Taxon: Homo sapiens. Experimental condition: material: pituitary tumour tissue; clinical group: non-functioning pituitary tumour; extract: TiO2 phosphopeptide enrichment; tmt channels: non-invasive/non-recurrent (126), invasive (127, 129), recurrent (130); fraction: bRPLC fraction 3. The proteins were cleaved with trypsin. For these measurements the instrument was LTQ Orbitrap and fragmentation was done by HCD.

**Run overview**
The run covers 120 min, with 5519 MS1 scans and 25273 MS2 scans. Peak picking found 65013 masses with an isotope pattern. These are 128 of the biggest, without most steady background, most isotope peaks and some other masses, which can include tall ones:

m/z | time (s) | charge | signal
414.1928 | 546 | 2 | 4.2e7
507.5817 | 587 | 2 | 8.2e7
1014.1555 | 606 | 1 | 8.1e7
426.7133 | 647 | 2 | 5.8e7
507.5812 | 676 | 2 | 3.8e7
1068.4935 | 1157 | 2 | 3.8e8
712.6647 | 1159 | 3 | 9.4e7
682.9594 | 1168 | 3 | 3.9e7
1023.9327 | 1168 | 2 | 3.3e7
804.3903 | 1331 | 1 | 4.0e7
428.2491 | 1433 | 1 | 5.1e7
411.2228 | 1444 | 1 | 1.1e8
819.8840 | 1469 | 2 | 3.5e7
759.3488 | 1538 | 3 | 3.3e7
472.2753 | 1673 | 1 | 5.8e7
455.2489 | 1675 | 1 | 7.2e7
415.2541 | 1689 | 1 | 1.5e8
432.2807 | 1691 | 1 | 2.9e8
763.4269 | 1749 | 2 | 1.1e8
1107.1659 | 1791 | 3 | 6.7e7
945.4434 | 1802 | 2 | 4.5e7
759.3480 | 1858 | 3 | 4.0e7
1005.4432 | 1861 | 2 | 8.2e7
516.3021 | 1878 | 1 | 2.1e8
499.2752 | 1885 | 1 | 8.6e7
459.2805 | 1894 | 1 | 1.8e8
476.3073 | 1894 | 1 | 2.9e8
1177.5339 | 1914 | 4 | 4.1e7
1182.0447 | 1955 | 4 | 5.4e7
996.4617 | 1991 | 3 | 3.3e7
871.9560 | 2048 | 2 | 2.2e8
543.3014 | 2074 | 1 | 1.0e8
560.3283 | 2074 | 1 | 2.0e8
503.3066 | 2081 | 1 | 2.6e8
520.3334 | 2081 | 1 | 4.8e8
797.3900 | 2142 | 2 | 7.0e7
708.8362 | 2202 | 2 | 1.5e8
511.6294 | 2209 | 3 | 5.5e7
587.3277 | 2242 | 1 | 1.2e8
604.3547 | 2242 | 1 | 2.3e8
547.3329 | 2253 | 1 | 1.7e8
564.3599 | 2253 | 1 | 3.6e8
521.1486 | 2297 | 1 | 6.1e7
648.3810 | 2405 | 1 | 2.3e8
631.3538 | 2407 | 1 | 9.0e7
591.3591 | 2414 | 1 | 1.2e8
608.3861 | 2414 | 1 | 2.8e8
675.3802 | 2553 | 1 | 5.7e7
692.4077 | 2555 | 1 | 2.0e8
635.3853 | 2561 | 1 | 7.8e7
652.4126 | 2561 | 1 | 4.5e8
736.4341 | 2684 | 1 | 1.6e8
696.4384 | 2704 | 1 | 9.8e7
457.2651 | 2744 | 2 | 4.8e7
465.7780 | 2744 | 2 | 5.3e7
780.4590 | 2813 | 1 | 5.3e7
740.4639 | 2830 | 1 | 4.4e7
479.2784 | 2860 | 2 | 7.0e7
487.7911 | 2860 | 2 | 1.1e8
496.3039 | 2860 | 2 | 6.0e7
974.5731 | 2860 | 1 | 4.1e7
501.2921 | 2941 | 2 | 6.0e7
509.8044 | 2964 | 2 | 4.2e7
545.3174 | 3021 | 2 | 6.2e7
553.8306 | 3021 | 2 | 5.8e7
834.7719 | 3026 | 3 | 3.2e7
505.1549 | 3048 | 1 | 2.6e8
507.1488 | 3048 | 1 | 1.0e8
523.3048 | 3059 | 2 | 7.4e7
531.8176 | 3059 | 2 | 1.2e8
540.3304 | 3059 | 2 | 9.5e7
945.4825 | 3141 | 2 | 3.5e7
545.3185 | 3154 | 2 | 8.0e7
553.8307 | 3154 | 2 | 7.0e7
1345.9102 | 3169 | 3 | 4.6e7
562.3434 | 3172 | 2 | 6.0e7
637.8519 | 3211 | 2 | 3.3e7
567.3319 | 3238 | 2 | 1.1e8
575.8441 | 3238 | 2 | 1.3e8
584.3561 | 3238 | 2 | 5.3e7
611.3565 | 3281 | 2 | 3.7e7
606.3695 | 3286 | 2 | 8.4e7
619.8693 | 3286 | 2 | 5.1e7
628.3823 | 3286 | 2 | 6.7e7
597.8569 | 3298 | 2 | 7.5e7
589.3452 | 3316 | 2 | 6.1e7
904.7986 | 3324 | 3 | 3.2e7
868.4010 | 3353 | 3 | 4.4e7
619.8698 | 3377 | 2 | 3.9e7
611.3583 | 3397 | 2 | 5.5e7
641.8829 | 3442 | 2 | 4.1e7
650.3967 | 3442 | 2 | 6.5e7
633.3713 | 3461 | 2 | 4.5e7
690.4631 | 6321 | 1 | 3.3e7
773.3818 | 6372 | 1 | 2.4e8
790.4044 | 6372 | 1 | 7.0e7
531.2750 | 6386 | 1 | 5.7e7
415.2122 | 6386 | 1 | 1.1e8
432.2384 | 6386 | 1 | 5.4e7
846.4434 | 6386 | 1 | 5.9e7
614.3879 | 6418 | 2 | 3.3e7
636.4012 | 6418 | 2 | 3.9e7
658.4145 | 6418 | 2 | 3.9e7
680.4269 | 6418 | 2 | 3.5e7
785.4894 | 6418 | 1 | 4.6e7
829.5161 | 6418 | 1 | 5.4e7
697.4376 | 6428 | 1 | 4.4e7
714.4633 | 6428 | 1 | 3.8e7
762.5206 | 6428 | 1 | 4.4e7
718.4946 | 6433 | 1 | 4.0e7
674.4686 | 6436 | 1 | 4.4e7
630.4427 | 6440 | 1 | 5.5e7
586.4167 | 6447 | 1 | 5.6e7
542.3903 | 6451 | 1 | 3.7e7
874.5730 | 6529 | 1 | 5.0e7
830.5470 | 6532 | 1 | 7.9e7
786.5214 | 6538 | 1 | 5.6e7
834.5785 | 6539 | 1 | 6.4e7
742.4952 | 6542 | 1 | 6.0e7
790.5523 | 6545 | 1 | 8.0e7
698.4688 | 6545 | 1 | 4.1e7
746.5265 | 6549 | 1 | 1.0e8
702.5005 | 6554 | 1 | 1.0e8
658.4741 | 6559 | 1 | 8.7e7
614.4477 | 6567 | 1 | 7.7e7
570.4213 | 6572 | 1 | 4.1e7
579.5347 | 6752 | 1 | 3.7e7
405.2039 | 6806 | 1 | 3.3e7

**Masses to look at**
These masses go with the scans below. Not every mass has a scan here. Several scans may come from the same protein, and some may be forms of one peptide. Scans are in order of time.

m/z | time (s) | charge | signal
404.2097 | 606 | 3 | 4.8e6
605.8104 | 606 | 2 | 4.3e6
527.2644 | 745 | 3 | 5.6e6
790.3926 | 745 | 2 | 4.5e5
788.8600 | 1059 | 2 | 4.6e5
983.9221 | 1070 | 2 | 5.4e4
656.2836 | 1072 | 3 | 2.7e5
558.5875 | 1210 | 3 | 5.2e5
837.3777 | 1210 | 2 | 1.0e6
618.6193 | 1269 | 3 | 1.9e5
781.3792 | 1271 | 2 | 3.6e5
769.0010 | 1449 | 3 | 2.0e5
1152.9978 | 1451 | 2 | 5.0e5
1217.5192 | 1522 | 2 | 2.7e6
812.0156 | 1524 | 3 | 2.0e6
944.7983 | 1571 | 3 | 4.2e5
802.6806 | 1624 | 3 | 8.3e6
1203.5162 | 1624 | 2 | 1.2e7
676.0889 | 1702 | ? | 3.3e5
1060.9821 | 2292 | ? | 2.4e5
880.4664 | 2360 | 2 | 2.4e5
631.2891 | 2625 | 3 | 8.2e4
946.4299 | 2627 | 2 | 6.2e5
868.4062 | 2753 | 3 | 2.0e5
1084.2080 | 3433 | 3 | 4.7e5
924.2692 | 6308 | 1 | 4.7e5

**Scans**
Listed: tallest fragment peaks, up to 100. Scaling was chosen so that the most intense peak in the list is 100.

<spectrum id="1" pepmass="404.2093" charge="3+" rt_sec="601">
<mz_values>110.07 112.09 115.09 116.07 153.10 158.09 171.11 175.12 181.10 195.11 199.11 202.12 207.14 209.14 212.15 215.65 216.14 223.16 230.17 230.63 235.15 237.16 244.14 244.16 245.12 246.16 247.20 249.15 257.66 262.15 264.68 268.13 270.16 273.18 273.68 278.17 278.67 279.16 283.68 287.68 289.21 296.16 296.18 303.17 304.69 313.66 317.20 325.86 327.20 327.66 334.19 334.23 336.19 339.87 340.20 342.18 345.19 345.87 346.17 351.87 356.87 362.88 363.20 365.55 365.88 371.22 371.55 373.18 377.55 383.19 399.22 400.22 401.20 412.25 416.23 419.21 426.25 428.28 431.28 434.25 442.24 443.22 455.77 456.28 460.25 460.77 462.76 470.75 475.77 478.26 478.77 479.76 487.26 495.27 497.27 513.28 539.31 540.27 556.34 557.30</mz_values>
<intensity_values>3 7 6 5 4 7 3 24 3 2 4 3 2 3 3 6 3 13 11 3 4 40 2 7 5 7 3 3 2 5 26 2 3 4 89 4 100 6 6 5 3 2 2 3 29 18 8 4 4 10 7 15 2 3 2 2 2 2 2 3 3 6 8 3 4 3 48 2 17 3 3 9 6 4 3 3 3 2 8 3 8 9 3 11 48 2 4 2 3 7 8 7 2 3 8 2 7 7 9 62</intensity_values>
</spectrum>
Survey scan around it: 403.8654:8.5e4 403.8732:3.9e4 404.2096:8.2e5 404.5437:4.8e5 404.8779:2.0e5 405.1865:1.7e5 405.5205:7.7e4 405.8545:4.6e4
Labelled peaks:
112.09  Imm-R-NH3
158.09  y1-NH3
171.11  internal PT-CO
175.12  y1
181.10  internal PT-H2O
195.11  internal PP
199.11  internal PT
230.17  whole tag
230.63  y4++
237.16  b2++
244.14  y2-H2O
245.12  y2-NH3
262.15  y2
278.67  b3-H3PO4++
279.16  y5++
289.21  a1
296.16  internal PPT
317.20  b1
327.20  b4-H3PO4++
327.66  b3++
345.19  y3-H2O
346.17  y3-NH3
363.20  y3
371.55  parent-H3PO4+++
383.19  internal PPTS
426.25  b6-H3PO4++
442.24  y4-H2O
443.22  y4-NH3
456.28  b2-NH3
460.25  y4
540.27  y5-NH3
556.34  b3-H3PO4
557.30  y5
Rank 1: [TMT6plex]-SRT[Phospho]PPTSR (confident, 99%)
Source protein: Serine/arginine repetitive matrix protein 2 (SRRM2, Q9UQ35)

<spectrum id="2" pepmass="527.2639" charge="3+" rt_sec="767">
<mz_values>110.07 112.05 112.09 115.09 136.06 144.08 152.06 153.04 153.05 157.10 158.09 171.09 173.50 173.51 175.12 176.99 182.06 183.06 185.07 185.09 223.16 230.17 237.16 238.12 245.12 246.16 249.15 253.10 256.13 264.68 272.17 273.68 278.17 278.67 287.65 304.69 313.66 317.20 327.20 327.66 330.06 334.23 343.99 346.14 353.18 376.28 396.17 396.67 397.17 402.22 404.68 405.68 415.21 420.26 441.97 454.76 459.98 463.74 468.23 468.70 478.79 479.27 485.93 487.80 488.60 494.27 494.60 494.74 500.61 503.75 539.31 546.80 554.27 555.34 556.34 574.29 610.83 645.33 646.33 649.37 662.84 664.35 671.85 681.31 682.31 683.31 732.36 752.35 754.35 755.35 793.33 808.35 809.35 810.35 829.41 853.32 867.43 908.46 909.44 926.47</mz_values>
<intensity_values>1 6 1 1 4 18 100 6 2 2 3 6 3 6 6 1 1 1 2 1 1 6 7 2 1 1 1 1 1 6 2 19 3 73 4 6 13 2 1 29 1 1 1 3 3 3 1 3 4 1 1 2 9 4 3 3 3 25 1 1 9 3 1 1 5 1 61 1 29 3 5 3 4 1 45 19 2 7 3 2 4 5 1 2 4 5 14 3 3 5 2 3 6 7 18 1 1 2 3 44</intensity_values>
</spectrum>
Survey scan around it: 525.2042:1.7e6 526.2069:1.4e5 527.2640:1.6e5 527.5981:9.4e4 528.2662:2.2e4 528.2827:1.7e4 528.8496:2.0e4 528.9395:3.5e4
Labelled peaks:
112.09  Imm-R-NH3
157.10  internal PS-CO
158.09  y1-NH3
175.12  y1
185.09  internal PS
230.17  whole tag
237.16  b2++
238.12  internal PSA-H2O
245.12  y2-NH3
256.13  internal PSA
278.67  b3-H3PO4++
287.65  y5++
317.20  b1
327.20  b4-H3PO4++
327.66  b3++
353.18  internal PPSA
415.21  y8++
454.76  b7-H3PO4++
463.74  y9++
468.23  b6++
494.60  parent-H3PO4+++
494.74  b7-H2O++
503.75  b7++
546.80  b9-H3PO4++
556.34  b3-H3PO4
574.29  y5
610.83  b10-H3PO4++
645.33  y6
732.36  y7
829.41  y8
908.46  y9-H2O
909.44  y9-NH3
926.47  y9
Rank 1: [TMT6plex]-SRT[Phospho]PPSAPSQSR (confident, 98%)
Source protein: Serine/arginine repetitive matrix protein 2 (SRRM2, Q9UQ35)

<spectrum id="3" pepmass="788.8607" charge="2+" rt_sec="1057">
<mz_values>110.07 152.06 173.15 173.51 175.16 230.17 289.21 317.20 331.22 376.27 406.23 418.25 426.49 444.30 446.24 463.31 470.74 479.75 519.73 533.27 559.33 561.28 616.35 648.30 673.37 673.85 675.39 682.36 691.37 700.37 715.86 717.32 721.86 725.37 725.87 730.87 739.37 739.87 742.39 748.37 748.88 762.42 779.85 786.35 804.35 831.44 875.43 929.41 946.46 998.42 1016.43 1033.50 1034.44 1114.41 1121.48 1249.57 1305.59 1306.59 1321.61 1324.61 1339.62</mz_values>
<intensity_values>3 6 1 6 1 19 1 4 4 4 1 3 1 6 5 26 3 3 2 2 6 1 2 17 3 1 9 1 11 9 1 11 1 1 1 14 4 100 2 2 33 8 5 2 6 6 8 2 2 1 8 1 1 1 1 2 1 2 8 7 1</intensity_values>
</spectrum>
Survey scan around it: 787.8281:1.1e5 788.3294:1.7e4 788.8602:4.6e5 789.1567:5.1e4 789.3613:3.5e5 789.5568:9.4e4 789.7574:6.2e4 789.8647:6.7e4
Labelled peaks:
230.17  whole tag
289.21  a1
317.20  b1
376.27  y1
418.25  a2
446.24  b2
463.31  y2
533.27  b3
648.30  b4
675.39  y4
717.32  b5-H3PO4
739.87  parent-H3PO4++
762.42  y5
779.85  parent-H2O++
804.35  b6-H3PO4
831.44  y6-H3PO4
929.41  y6
946.46  y7-H3PO4
1016.43  b8-H3PO4
1033.50  y8-H3PO4
1114.41  b8
Rank 1: [TMT6plex]-SESDS[Phospho]SPDSK[TMT6plex] (fairly confident, 95%)
Source protein: Serine/arginine repetitive matrix protein 2 (SRRM2, Q9UQ35)

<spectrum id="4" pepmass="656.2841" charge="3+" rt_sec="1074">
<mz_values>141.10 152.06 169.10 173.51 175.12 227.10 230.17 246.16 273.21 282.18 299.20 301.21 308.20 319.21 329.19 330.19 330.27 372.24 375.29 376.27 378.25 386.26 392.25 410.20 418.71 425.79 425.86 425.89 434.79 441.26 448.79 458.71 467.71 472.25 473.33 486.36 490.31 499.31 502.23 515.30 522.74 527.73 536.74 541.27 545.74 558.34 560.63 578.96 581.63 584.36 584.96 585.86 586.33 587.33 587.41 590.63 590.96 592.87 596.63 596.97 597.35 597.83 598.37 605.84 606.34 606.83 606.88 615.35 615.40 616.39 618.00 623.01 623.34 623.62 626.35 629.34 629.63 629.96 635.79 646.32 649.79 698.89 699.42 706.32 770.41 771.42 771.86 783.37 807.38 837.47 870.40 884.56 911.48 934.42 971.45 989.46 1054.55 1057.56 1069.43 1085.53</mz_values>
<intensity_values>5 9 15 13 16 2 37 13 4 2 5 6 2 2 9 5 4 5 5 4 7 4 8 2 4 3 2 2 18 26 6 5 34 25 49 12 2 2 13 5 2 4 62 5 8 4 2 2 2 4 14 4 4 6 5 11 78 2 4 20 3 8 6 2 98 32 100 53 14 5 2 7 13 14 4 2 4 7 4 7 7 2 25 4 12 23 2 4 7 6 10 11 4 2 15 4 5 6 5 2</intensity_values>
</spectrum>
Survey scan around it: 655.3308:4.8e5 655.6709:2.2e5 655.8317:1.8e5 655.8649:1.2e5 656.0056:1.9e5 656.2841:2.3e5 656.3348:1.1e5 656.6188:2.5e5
Labelled peaks:
230.17  whole tag
330.19  b4++
376.27  y1
410.20  b5++
458.71  b6-H2O++
467.71  b6++
473.33  y2
502.23  b7-H3PO4++
584.36  y3-H2O
623.62  parent-H3PO4+++
699.42  y4
934.42  b6
Rank 1: [TMT6plex]-GRSEC[Carbamidomethyl]DS[Phospho]S[Phospho]PEPK[TMT6plex] (fairly confident, 90%)
Source protein: Serine/arginine repetitive matrix protein 2 (SRRM2, Q9UQ35)

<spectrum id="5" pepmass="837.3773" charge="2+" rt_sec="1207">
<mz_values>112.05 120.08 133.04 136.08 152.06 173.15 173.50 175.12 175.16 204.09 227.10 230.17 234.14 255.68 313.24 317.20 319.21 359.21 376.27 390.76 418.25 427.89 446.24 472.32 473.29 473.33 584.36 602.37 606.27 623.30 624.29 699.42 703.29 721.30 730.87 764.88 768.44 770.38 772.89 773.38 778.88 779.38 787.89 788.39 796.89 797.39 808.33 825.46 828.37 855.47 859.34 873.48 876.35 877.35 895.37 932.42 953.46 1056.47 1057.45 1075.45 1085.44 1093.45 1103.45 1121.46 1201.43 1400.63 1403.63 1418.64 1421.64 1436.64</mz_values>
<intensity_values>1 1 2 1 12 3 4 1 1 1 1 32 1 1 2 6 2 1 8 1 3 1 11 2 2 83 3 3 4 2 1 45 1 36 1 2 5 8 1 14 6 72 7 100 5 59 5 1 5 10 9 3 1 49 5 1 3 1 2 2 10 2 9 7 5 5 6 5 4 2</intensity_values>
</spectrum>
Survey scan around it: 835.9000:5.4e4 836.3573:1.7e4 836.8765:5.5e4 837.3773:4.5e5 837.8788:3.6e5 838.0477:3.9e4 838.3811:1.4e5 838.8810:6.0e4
Relative to scan 4, the neutral mass is about 293.09 Da lighter. Shared peaks include that scan's y1, y2 and y4.
Labelled peaks:
133.04  Imm-C(cam)
227.10  internal PE
230.17  whole tag
317.20  b1
376.27  y1
418.25  a2
446.24  b2
473.33  y2
584.36  y3-H2O
602.37  y3
606.27  b3
699.42  y4
703.29  b4-H2O
721.30  b4
768.44  y5-H3PO4
788.39  parent-H3PO4++
808.33  b5
828.37  parent-H2O++
855.47  y6-H3PO4
877.35  b6-H3PO4
953.46  y6
1103.45  b8-H3PO4
1201.43  b8
Rank 1: [TMT6plex]-SEC[Carbamidomethyl]DSS[Phospho]PEPK[TMT6plex] (confident, 99%)
Source protein: Serine/arginine repetitive matrix protein 2 (SRRM2, Q9UQ35)

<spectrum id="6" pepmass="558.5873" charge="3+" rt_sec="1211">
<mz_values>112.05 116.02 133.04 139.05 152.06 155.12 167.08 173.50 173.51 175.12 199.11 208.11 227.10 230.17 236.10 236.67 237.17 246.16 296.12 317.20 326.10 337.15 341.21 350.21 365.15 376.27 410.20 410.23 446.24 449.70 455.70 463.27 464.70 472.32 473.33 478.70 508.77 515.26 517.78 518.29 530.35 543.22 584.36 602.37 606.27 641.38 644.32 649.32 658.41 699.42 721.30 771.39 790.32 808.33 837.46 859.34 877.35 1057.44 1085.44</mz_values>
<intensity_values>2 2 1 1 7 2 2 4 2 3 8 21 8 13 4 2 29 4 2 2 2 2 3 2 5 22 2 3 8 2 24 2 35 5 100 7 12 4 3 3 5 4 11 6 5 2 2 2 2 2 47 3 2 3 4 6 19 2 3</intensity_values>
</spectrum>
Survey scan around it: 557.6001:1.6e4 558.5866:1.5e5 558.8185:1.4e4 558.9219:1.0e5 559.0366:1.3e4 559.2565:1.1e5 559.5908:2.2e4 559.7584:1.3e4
The same neutral mass as scan 5, at another charge and at about the same time. The peaks in common include that scan's b2, b3, b4, b5, y1, y2, y3 and y4.
Labelled peaks:
133.04  Imm-C(cam)
199.11  internal PE-CO
227.10  internal PE
230.17  whole tag
237.17  y2++
317.20  b1
341.21  y4-H2O++
350.21  y4++
376.27  y1
446.24  b2
473.33  y2
584.36  y3-H2O
602.37  y3
606.27  b3
699.42  y4
721.30  b4
790.32  b5-H2O
808.33  b5
877.35  b6-H3PO4
Rank 1: [TMT6plex]-SEC[Carbamidomethyl]DSS[Phospho]PEPK[TMT6plex] (confident, 98%)
Source protein: Serine/arginine repetitive matrix protein 2 (SRRM2, Q9UQ35)

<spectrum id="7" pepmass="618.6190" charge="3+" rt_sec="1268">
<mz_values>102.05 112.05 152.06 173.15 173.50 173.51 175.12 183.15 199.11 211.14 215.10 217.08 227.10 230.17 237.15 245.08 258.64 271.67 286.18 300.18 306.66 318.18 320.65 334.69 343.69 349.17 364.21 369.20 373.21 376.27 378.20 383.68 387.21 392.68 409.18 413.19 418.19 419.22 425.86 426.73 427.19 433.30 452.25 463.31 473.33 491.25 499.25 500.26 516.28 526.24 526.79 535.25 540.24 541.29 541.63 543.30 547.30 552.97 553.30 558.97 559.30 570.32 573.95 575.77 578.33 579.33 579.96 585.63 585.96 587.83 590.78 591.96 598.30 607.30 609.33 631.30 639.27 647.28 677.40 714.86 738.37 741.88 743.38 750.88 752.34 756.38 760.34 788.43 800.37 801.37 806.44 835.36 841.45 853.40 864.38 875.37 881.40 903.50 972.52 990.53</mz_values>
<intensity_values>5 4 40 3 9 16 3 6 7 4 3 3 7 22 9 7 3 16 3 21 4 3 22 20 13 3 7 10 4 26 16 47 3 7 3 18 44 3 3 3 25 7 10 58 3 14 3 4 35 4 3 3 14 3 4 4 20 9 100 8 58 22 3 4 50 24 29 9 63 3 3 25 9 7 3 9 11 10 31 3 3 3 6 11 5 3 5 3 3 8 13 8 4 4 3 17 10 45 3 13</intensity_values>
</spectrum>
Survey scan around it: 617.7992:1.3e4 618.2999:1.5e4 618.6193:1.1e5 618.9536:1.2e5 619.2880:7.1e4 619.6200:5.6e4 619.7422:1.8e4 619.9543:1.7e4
Labelled peaks:
102.05  Imm-E
230.17  whole tag
237.15  b2++
271.67  b3-H3PO4++
300.18  b4-H3PO4++
320.65  b3++
343.69  b5-H3PO4++
349.17  b4++
376.27  y1
383.68  b5-H2O++
392.68  b5++
427.19  b6-H3PO4++
452.25  y6++
463.31  y2
540.24  b8-H3PO4++
578.33  y3
585.96  parent-H3PO4+++
647.28  b10-H3PO4++
677.40  y4
788.43  y5-H2O
806.44  y5
903.50  y6
972.52  y7-H3PO4
Rank 1: [TMT6plex]-SRS[Phospho]GSS[Phospho]PEVDSK[TMT6plex] (tentative, 45%); [TMT6plex]-S[Phospho]RSGSS[Phospho]PEVDSK[TMT6plex] (doubtful, 25%); [TMT6plex]-SRS[Phospho]GS[Phospho]SPEVDSK[TMT6plex] (doubtful, 15%); [TMT6plex]-S[Phospho]RSGS[Phospho]SPEVDSK[TMT6plex] (doubtful, 10%)
Same sequence; the site is what is uncertain.
Source protein: Serine/arginine repetitive matrix protein 2 (SRRM2, Q9UQ35)

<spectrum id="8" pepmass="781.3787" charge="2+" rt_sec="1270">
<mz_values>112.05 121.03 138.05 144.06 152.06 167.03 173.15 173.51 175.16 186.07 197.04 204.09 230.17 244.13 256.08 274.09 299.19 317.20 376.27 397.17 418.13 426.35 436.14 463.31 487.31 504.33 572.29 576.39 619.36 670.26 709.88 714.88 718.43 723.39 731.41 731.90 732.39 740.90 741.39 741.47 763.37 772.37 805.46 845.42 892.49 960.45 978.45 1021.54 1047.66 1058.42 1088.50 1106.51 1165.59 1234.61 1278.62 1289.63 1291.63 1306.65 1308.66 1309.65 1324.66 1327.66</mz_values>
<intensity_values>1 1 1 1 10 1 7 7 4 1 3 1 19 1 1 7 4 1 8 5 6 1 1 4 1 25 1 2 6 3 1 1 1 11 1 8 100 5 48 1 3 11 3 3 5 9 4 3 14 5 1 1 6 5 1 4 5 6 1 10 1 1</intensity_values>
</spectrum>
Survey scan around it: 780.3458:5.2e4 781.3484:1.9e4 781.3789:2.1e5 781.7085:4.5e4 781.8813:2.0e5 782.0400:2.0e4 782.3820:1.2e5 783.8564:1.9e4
Labelled peaks:
230.17  whole tag
376.27  y1
397.17  b1
487.31  y2-NH3
504.33  y2
572.29  b4-H3PO4
619.36  y3
670.26  b4
718.43  y4
732.39  parent-H3PO4++
772.37  parent-H2O++
805.46  y5
845.42  b7-H3PO4
892.49  y6
960.45  b8-H3PO4
1021.54  y7
1058.42  b8
1088.50  b9-H3PO4
1165.59  y9
Rank 1: [TMT6plex]-S[Phospho]GSESSVDQK[TMT6plex] (confident, 98%)
Source protein: Serine/arginine repetitive matrix protein 2 (SRRM2, Q9UQ35)

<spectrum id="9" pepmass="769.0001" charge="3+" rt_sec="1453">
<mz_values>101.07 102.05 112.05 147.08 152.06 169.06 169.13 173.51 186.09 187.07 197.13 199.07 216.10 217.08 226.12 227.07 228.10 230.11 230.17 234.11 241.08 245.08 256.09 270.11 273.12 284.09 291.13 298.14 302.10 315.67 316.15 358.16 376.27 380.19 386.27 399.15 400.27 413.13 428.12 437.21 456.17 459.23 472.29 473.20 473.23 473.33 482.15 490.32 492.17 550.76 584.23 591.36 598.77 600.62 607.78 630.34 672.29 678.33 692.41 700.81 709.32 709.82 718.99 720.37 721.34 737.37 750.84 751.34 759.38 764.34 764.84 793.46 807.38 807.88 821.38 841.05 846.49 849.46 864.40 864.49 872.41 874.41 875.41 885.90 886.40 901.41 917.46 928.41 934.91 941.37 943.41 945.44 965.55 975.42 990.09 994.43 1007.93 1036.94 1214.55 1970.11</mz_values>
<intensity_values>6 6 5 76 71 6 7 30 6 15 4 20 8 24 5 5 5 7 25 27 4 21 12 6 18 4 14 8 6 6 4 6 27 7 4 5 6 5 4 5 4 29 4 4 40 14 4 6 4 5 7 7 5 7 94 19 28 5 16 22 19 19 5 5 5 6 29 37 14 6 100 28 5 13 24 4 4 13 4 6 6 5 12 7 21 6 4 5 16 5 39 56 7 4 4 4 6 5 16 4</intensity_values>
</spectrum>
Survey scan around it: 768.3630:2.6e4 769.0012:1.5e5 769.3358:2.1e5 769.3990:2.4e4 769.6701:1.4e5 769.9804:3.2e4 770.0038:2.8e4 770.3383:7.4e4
Labelled peaks:
101.07  Imm-Q
102.05  Imm-E
147.08  y1
169.06  internal EG-H2O
186.09  internal GQ
187.07  internal EG
216.10  y2-H2O
217.08  y2-NH3
227.07  internal ED-H2O
230.17  whole tag
234.11  y2
245.08  internal ED
270.11  internal PGD
273.12  y3-H2O
284.09  internal DEG-H2O
291.13  y3
302.10  internal DEG
315.67  b3++
358.16  internal LED
380.19  b4++
386.27  b1
399.15  internal EPGD
456.17  internal PGDEG
473.23  b6++
584.23  internal PGDEGQ
598.77  b9-H2O++
607.78  b9++
630.34  b3
672.29  b10++
700.81  b11++
759.38  b4
764.84  b12++
821.38  b13++
885.90  b14++
928.41  b6-NH3
934.91  b15-NH3++
943.41  b15++
945.44  b6
1007.93  b16++
1214.55  b9
Rank 1: [TMT6plex]-REDEGEPGDEGQLEDEGSQ (confident, 99%)
Source protein: Transcription elongation factor A protein-like 3 (TCEAL3, Q969E4)

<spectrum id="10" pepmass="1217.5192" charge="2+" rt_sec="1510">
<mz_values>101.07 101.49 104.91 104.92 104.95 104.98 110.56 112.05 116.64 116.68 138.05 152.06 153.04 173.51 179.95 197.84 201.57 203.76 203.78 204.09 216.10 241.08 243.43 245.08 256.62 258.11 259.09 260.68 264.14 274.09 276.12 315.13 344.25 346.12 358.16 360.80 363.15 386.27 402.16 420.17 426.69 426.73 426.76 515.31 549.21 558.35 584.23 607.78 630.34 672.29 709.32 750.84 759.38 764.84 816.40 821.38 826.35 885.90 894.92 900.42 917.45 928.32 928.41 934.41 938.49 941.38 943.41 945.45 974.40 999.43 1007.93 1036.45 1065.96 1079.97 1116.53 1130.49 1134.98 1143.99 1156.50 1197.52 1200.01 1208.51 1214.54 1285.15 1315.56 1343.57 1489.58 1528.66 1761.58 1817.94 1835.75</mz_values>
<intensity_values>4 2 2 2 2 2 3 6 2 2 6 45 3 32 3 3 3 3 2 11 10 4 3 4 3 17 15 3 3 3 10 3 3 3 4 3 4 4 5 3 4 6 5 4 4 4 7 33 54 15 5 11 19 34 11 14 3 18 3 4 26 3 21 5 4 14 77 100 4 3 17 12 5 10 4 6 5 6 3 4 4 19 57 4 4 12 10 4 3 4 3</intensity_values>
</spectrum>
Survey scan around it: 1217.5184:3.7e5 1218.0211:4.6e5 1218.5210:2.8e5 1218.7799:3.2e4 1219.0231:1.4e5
Relative to scan 9, this peptide measures about 129.05 Da heavier. Shared peaks include that scan's b6, b9, b10++, b12++, b13++, b14++, b15++ and b16++. Shifted by that mass: scan 9's y1 to 276.12 (y2 here), y2 to 363.15 (y3 here), y3 to 420.17 (y4 here).
Labelled peaks:
101.07  Imm-Q
216.10  internal SQ
245.08  internal ED
258.11  y2-H2O
259.09  y2-NH3
276.12  y2
315.13  internal EGQ
346.12  y3-NH3
358.16  internal LED
363.15  y3
386.27  b1
402.16  y4-H2O
420.17  y4
515.31  b2
549.21  y5
584.23  internal PGDEGQ
630.34  b3
672.29  b10++
759.38  b4
764.84  b12++
816.40  b5
821.38  b13++
885.90  b14++
917.45  a6
928.41  b6-NH3
934.41  b15-H2O++
943.41  b15++
945.45  b6
999.43  b16-NH3++
1007.93  b16++
1036.45  b17++
1079.97  b18++
1134.98  b19-H2O++
1143.99  b19++
1197.52  b9-NH3
1208.51  parent-H2O++
1214.54  b9
1343.57  b10
1489.58  y14
1528.66  b12
Rank 1: [TMT6plex]-REDEGEPGDEGQLEDEGSQE (confident, 99%)
Source protein: Transcription elongation factor A protein-like 3 (TCEAL3, Q969E4)

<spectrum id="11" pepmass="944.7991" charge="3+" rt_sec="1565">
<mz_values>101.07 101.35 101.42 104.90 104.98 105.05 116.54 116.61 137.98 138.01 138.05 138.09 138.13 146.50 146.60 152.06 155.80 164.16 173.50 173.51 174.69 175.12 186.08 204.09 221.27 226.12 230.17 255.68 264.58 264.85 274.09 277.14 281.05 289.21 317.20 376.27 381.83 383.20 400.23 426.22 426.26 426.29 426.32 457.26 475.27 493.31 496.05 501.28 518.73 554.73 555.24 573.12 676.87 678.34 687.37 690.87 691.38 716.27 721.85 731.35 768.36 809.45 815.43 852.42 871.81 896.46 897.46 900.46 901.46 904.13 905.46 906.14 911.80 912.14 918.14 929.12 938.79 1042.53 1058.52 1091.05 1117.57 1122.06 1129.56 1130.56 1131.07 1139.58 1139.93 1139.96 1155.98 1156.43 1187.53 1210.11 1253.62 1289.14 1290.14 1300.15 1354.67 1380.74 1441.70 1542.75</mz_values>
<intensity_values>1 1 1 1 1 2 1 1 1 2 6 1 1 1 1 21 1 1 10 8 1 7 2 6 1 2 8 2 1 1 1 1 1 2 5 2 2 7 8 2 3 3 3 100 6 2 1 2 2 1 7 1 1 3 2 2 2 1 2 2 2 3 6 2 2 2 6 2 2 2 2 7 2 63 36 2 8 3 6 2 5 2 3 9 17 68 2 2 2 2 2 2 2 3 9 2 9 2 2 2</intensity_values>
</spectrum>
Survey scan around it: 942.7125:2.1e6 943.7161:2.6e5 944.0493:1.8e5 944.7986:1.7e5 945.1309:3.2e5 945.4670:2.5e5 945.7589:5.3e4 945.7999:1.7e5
Labelled peaks:
101.07  Imm-Q
175.12  y1
226.12  internal PQ
230.17  whole tag
289.21  a1
317.20  b1
383.20  y3-NH3
400.23  y3
457.26  b3-H3PO4
501.28  y4
555.24  b3
687.37  y6
690.87  b12-H3PO4++
691.38  b12-H3PO4++ isotope
731.35  b12-NH3++
815.43  y7
852.42  b14++
900.46  y17++
912.14  parent-H3PO4+++
938.79  parent-H2O+++
1042.53  y19++
1058.52  y9
1091.05  y20++
1117.57  b20-H3PO4++
1129.56  y10
1130.56  y21-H2O++
1131.07  y21-NH3++
1139.58  y21++
1354.67  y12
1380.74  b12-H3PO4
1441.70  y13
1542.75  y14
Rank 1: [TMT6plex]-SGT[Phospho]PPRQGSITSPQANEQSVTPQR (fairly confident, 95%)
Source protein: Serine/arginine repetitive matrix protein 2 (SRRM2, Q9UQ35)

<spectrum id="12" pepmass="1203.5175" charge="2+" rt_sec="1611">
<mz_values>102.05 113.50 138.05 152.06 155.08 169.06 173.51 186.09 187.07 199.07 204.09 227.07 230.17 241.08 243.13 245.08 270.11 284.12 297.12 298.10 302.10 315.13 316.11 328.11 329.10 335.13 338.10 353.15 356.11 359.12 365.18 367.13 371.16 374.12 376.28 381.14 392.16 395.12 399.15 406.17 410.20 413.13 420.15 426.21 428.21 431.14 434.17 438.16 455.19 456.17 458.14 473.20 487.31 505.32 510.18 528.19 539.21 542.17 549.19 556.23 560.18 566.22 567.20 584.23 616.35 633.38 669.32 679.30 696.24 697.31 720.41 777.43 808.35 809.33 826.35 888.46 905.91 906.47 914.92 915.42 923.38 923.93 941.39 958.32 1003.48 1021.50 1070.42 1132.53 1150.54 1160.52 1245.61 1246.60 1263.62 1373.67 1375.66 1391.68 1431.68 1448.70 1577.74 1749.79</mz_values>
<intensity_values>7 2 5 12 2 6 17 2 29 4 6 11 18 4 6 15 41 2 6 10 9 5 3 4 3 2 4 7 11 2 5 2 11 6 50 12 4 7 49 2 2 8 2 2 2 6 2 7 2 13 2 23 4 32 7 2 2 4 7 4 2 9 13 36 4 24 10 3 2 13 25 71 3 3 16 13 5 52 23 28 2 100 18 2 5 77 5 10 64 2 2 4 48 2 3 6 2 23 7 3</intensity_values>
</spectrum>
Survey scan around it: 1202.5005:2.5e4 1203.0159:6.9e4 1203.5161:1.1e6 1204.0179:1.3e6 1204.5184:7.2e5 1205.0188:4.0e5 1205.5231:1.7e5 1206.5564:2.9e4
Labelled peaks:
102.05  a1
155.08  internal PG
169.06  internal EG-H2O
186.09  internal GQ
187.07  internal EG
227.07  b2-H2O
230.17  whole tag
243.13  internal LE
245.08  b2
270.11  internal PGD
284.12  internal GEP
297.12  internal EGQ-H2O
298.10  internal EGE-H2O
302.10  internal DEG
315.13  internal EGQ
316.11  internal EGE
356.11  b3-H2O
359.12  internal GDEG
374.12  b3
376.28  y1
399.15  internal EPGD
413.13  b4-H2O
428.21  internal EGQL
431.14  b4
456.17  internal PGDEG
487.31  y2-H2O
505.32  y2
542.17  b5-H2O
560.18  b5
584.23  internal PGDEGQ
616.35  y3-NH3
633.38  y3
696.24  b7-H2O
720.41  y4
777.43  y5
888.46  y6-H2O
906.47  y6
914.92  y15-H2O++
915.42  y15-NH3++
923.93  y15++
958.32  b9
1003.48  y7-H2O
1021.50  y7
1132.53  y8-H2O
1150.54  y8
1245.61  y9-H2O
1246.60  y9-NH3
1263.62  y9
1373.67  y10-H2O
1391.68  y10
1431.68  y11-NH3
1448.70  y11
1577.74  y12
1749.79  y14
Rank 1: EDEGEPGDEGQLEDEGSQEK[TMT6plex] (confident, 99%)
Source protein: Transcription elongation factor A protein-like 3 (TCEAL3, Q969E4)

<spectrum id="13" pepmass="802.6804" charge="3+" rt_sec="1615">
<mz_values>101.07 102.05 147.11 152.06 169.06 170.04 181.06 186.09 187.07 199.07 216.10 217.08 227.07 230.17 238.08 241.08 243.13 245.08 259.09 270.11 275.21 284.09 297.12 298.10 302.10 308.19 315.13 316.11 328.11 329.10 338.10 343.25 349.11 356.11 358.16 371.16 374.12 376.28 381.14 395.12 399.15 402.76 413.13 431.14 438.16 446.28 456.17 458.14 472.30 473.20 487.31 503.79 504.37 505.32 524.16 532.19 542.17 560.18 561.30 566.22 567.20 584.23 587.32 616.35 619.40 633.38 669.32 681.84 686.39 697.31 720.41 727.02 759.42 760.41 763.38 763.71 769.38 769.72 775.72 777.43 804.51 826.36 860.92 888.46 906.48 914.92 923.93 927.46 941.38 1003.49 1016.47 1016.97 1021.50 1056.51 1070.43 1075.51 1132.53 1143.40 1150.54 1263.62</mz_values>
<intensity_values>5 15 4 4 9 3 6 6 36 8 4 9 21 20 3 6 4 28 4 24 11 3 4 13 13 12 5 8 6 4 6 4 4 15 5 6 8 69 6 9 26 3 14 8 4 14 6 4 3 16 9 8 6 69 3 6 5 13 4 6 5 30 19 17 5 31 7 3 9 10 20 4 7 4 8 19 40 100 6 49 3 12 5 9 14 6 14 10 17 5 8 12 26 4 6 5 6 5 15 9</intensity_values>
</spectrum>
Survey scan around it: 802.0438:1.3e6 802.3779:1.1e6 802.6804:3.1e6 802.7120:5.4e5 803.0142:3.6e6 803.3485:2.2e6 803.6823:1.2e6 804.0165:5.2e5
Same neutral mass as scan 12, in a different charge state and at about the same time. Shared peaks include that scan's y3, y4, y5, y6, y7, y8, y9 and y15++.
Labelled peaks:
101.07  Imm-Q
102.05  a1
169.06  internal EG-H2O
186.09  internal GQ
187.07  internal EG
216.10  internal SQ
217.08  a2
227.07  b2-H2O
230.17  whole tag
243.13  internal LE
245.08  b2
270.11  internal PGD
284.09  internal DEG-H2O
297.12  internal EGQ-H2O
298.10  internal EGE-H2O
302.10  internal DEG
308.19  y3-H2O++
315.13  internal EGQ
316.11  internal EGE
356.11  b3-H2O
358.16  internal LED
374.12  b3
376.28  y1
399.15  internal EPGD
413.13  b4-H2O
431.14  b4
456.17  internal PGDEG
487.31  y2-H2O
505.32  y2
532.19  a5
542.17  b5-H2O
560.18  b5
584.23  internal PGDEGQ
616.35  y3-NH3
633.38  y3
720.41  y4
759.42  y5-H2O
760.41  y5-NH3
777.43  y5
888.46  y6-H2O
906.48  y6
914.92  y15-H2O++
923.93  y15++
1003.49  y7-H2O
1021.50  y7
1132.53  y8-H2O
1143.40  b11
1150.54  y8
1263.62  y9
Rank 1: EDEGEPGDEGQLEDEGSQEK[TMT6plex] (confident, 99%)
Source protein: Transcription elongation factor A protein-like 3 (TCEAL3, Q969E4)

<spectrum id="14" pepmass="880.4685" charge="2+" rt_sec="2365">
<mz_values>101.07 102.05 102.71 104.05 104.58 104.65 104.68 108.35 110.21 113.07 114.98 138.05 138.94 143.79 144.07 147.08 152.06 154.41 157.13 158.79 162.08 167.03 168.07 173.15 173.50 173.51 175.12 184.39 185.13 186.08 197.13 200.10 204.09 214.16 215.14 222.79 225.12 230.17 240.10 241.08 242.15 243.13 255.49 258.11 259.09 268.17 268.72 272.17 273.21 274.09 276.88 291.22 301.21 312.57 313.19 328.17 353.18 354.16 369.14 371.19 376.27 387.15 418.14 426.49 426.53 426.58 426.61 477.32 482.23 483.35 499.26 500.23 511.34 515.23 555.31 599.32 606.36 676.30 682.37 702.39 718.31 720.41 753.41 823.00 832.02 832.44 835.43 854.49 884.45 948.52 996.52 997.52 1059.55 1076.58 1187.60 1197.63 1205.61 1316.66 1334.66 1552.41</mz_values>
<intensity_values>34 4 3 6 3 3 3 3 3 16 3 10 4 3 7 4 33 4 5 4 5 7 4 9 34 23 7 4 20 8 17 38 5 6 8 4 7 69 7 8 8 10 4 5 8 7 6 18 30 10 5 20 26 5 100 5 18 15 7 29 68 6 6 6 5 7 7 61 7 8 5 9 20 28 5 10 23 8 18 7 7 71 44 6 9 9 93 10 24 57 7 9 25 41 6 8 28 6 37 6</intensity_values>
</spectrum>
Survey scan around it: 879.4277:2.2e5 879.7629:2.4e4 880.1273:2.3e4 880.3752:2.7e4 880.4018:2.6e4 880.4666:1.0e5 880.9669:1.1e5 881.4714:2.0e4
Labelled peaks:
101.07  Imm-Q
102.05  Imm-E
157.13  a2
185.13  b2
200.10  internal AQ
214.16  internal QL-CO
215.14  internal LE-CO
225.12  internal LE-H2O
230.17  whole tag
240.10  internal EQ-H2O
241.08  internal EE-H2O
242.15  internal QL
243.13  internal LE
258.11  internal EQ
259.09  internal EE
313.19  b3
353.18  internal QLE-H2O
369.14  internal EEQ-H2O
371.19  internal QLE
376.27  y1
387.15  internal EEQ
477.32  y2
500.23  internal QLEE
555.31  b5
606.36  y3
702.39  y4-H2O
720.41  y4
835.43  y5
948.52  y6
1059.55  y7-NH3
1076.58  y7
1187.60  y8-H2O
1205.61  y8
1316.66  y9-H2O
1334.66  y9
Rank 1: IAQLEEQLDNETK[TMT6plex] (confident, 99%)
Source protein: Myosin-9 (MYH9, P35579)

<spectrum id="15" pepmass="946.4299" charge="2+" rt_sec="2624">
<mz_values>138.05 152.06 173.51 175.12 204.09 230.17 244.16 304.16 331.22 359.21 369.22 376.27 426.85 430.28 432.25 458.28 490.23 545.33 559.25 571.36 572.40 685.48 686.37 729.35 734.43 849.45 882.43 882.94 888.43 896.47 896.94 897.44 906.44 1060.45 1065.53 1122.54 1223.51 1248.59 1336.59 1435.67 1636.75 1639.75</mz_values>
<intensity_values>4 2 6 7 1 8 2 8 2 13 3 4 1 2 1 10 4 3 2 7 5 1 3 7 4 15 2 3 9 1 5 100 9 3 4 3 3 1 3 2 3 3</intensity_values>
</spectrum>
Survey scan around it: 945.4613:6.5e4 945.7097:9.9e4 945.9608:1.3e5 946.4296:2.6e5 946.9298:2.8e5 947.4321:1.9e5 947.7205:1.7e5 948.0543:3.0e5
Labelled peaks:
175.12  y1
230.17  whole tag
304.16  y2
331.22  a1
359.21  b1
430.28  a2
458.28  b2
490.23  y4
559.25  y5-H3PO4
571.36  b3
729.35  y7-H3PO4
734.43  b4
849.45  b5
897.44  parent-H3PO4++
1060.45  y10-H3PO4
1065.53  b7
1122.54  b8
1223.51  y11-H3PO4
1336.59  y12-H3PO4
1435.67  y13-H3PO4
Rank 1: [TMT6plex]-EVLYDSEGLS[Phospho]GEER (confident, 99%)
Source protein: Splicing factor, arginine/serine-rich 19 (SCAF1, Q9H7N4)

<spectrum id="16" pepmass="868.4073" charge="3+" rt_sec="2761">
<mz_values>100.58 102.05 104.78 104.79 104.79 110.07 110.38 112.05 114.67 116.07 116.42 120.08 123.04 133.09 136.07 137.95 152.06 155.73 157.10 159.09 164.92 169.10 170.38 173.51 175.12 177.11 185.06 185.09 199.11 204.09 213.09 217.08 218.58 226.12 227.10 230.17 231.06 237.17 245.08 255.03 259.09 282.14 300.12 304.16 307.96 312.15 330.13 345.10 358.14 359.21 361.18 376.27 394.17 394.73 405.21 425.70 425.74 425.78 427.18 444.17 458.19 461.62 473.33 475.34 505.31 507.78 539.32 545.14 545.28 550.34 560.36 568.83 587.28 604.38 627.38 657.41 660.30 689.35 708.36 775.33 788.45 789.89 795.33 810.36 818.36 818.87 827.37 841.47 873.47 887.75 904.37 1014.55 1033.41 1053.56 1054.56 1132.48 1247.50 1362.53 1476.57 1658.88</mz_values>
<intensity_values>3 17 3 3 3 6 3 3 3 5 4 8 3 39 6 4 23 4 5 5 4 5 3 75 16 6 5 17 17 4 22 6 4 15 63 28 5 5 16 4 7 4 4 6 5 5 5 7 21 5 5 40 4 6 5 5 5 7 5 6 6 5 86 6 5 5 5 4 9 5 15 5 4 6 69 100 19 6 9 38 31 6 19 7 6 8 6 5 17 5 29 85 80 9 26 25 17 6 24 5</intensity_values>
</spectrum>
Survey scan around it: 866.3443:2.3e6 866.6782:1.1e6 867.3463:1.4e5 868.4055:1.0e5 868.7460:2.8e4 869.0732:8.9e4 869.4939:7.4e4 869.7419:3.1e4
Labelled peaks:
102.05  Imm-E
157.10  internal PS-CO
185.09  internal PS
199.11  internal PE-CO
217.08  internal DE-CO
227.10  internal PE
230.17  whole tag
231.06  internal DD
237.17  y2++
245.08  internal DE
259.09  internal EE
282.14  internal PSP
330.13  internal VDD
345.10  internal DDN
358.14  internal PEM
359.21  b1
376.27  y1
394.73  y5++
444.17  internal VDDN
458.19  internal DDNI
473.33  y2
507.78  y7++
545.28  b3
560.36  y3
657.41  y4
660.30  b4
775.33  b5
788.45  y5
904.37  b6
1014.55  y7
1033.41  b7
1132.48  b8
1247.50  b9
1362.53  b10
1476.57  b11
Rank 1: [TMT6plex]-EADDDEEVDDNIPEMPSPK[TMT6plex] (confident, 99%)
Source protein: DNA (cytosine-5)-methyltransferase 1 (DNMT1, P26358)

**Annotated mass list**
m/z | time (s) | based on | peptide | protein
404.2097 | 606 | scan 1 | [TMT6plex]-SRT[Phospho]PPTSR | SRRM2
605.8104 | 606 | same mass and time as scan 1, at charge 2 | [TMT6plex]-SRT[Phospho]PPTSR | SRRM2
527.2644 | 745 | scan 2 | [TMT6plex]-SRT[Phospho]PPSAPSQSR | SRRM2
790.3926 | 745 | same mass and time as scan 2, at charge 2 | [TMT6plex]-SRT[Phospho]PPSAPSQSR | SRRM2
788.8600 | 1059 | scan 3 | [TMT6plex]-SESDS[Phospho]SPDSK[TMT6plex] | SRRM2
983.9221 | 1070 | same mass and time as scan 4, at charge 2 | [TMT6plex]-GRSEC[Carbamidomethyl]DS[Phospho]S[Phospho]PEPK[TMT6plex] | SRRM2
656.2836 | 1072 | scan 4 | [TMT6plex]-GRSEC[Carbamidomethyl]DS[Phospho]S[Phospho]PEPK[TMT6plex] | SRRM2
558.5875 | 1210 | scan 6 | [TMT6plex]-SEC[Carbamidomethyl]DSS[Phospho]PEPK[TMT6plex] | SRRM2
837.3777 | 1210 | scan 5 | [TMT6plex]-SEC[Carbamidomethyl]DSS[Phospho]PEPK[TMT6plex] | SRRM2
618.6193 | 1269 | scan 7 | [TMT6plex]-SRS[Phospho]GSS[Phospho]PEVDSK[TMT6plex] (site uncertain) | SRRM2
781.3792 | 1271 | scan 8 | [TMT6plex]-S[Phospho]GSESSVDQK[TMT6plex] | SRRM2
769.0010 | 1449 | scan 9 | [TMT6plex]-REDEGEPGDEGQLEDEGSQ | TCEAL3
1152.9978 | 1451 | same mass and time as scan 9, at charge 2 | [TMT6plex]-REDEGEPGDEGQLEDEGSQ | TCEAL3
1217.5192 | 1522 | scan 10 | [TMT6plex]-REDEGEPGDEGQLEDEGSQE | TCEAL3
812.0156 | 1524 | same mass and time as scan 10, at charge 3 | [TMT6plex]-REDEGEPGDEGQLEDEGSQE | TCEAL3
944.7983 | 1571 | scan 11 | [TMT6plex]-SGT[Phospho]PPRQGSITSPQANEQSVTPQR | SRRM2
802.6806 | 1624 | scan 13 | EDEGEPGDEGQLEDEGSQEK[TMT6plex] | TCEAL3
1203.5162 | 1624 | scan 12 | EDEGEPGDEGQLEDEGSQEK[TMT6plex] | TCEAL3
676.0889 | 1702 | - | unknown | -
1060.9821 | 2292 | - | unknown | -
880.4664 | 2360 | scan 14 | IAQLEEQLDNETK[TMT6plex] | MYH9
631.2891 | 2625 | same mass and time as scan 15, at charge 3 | [TMT6plex]-EVLYDSEGLS[Phospho]GEER | SCAF1
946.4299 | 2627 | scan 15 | [TMT6plex]-EVLYDSEGLS[Phospho]GEER | SCAF1
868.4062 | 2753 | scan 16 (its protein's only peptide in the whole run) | [TMT6plex]-EADDDEEVDDNIPEMPSPK[TMT6plex] | DNMT1 (rests on one peptide)
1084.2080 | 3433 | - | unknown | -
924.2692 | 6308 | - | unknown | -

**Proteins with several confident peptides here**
- Scans 1, 2, 3, 4, 5, 6, 7, 8 and 11: 8 peptides of Serine/arginine repetitive matrix protein 2 (SRRM2, Q9UQ35). These scans cover residues 846-869, 1476-1487, 1517-1526, 1557-1566, 1577-1588, 1842-1849 and 2407-2418 of its 2752 residues.
- Scans 9, 10, 12 and 13: 3 peptides of Transcription elongation factor A protein-like 3 (TCEAL3, Q969E4). These scans cover residues 48-68 of its 200 residues.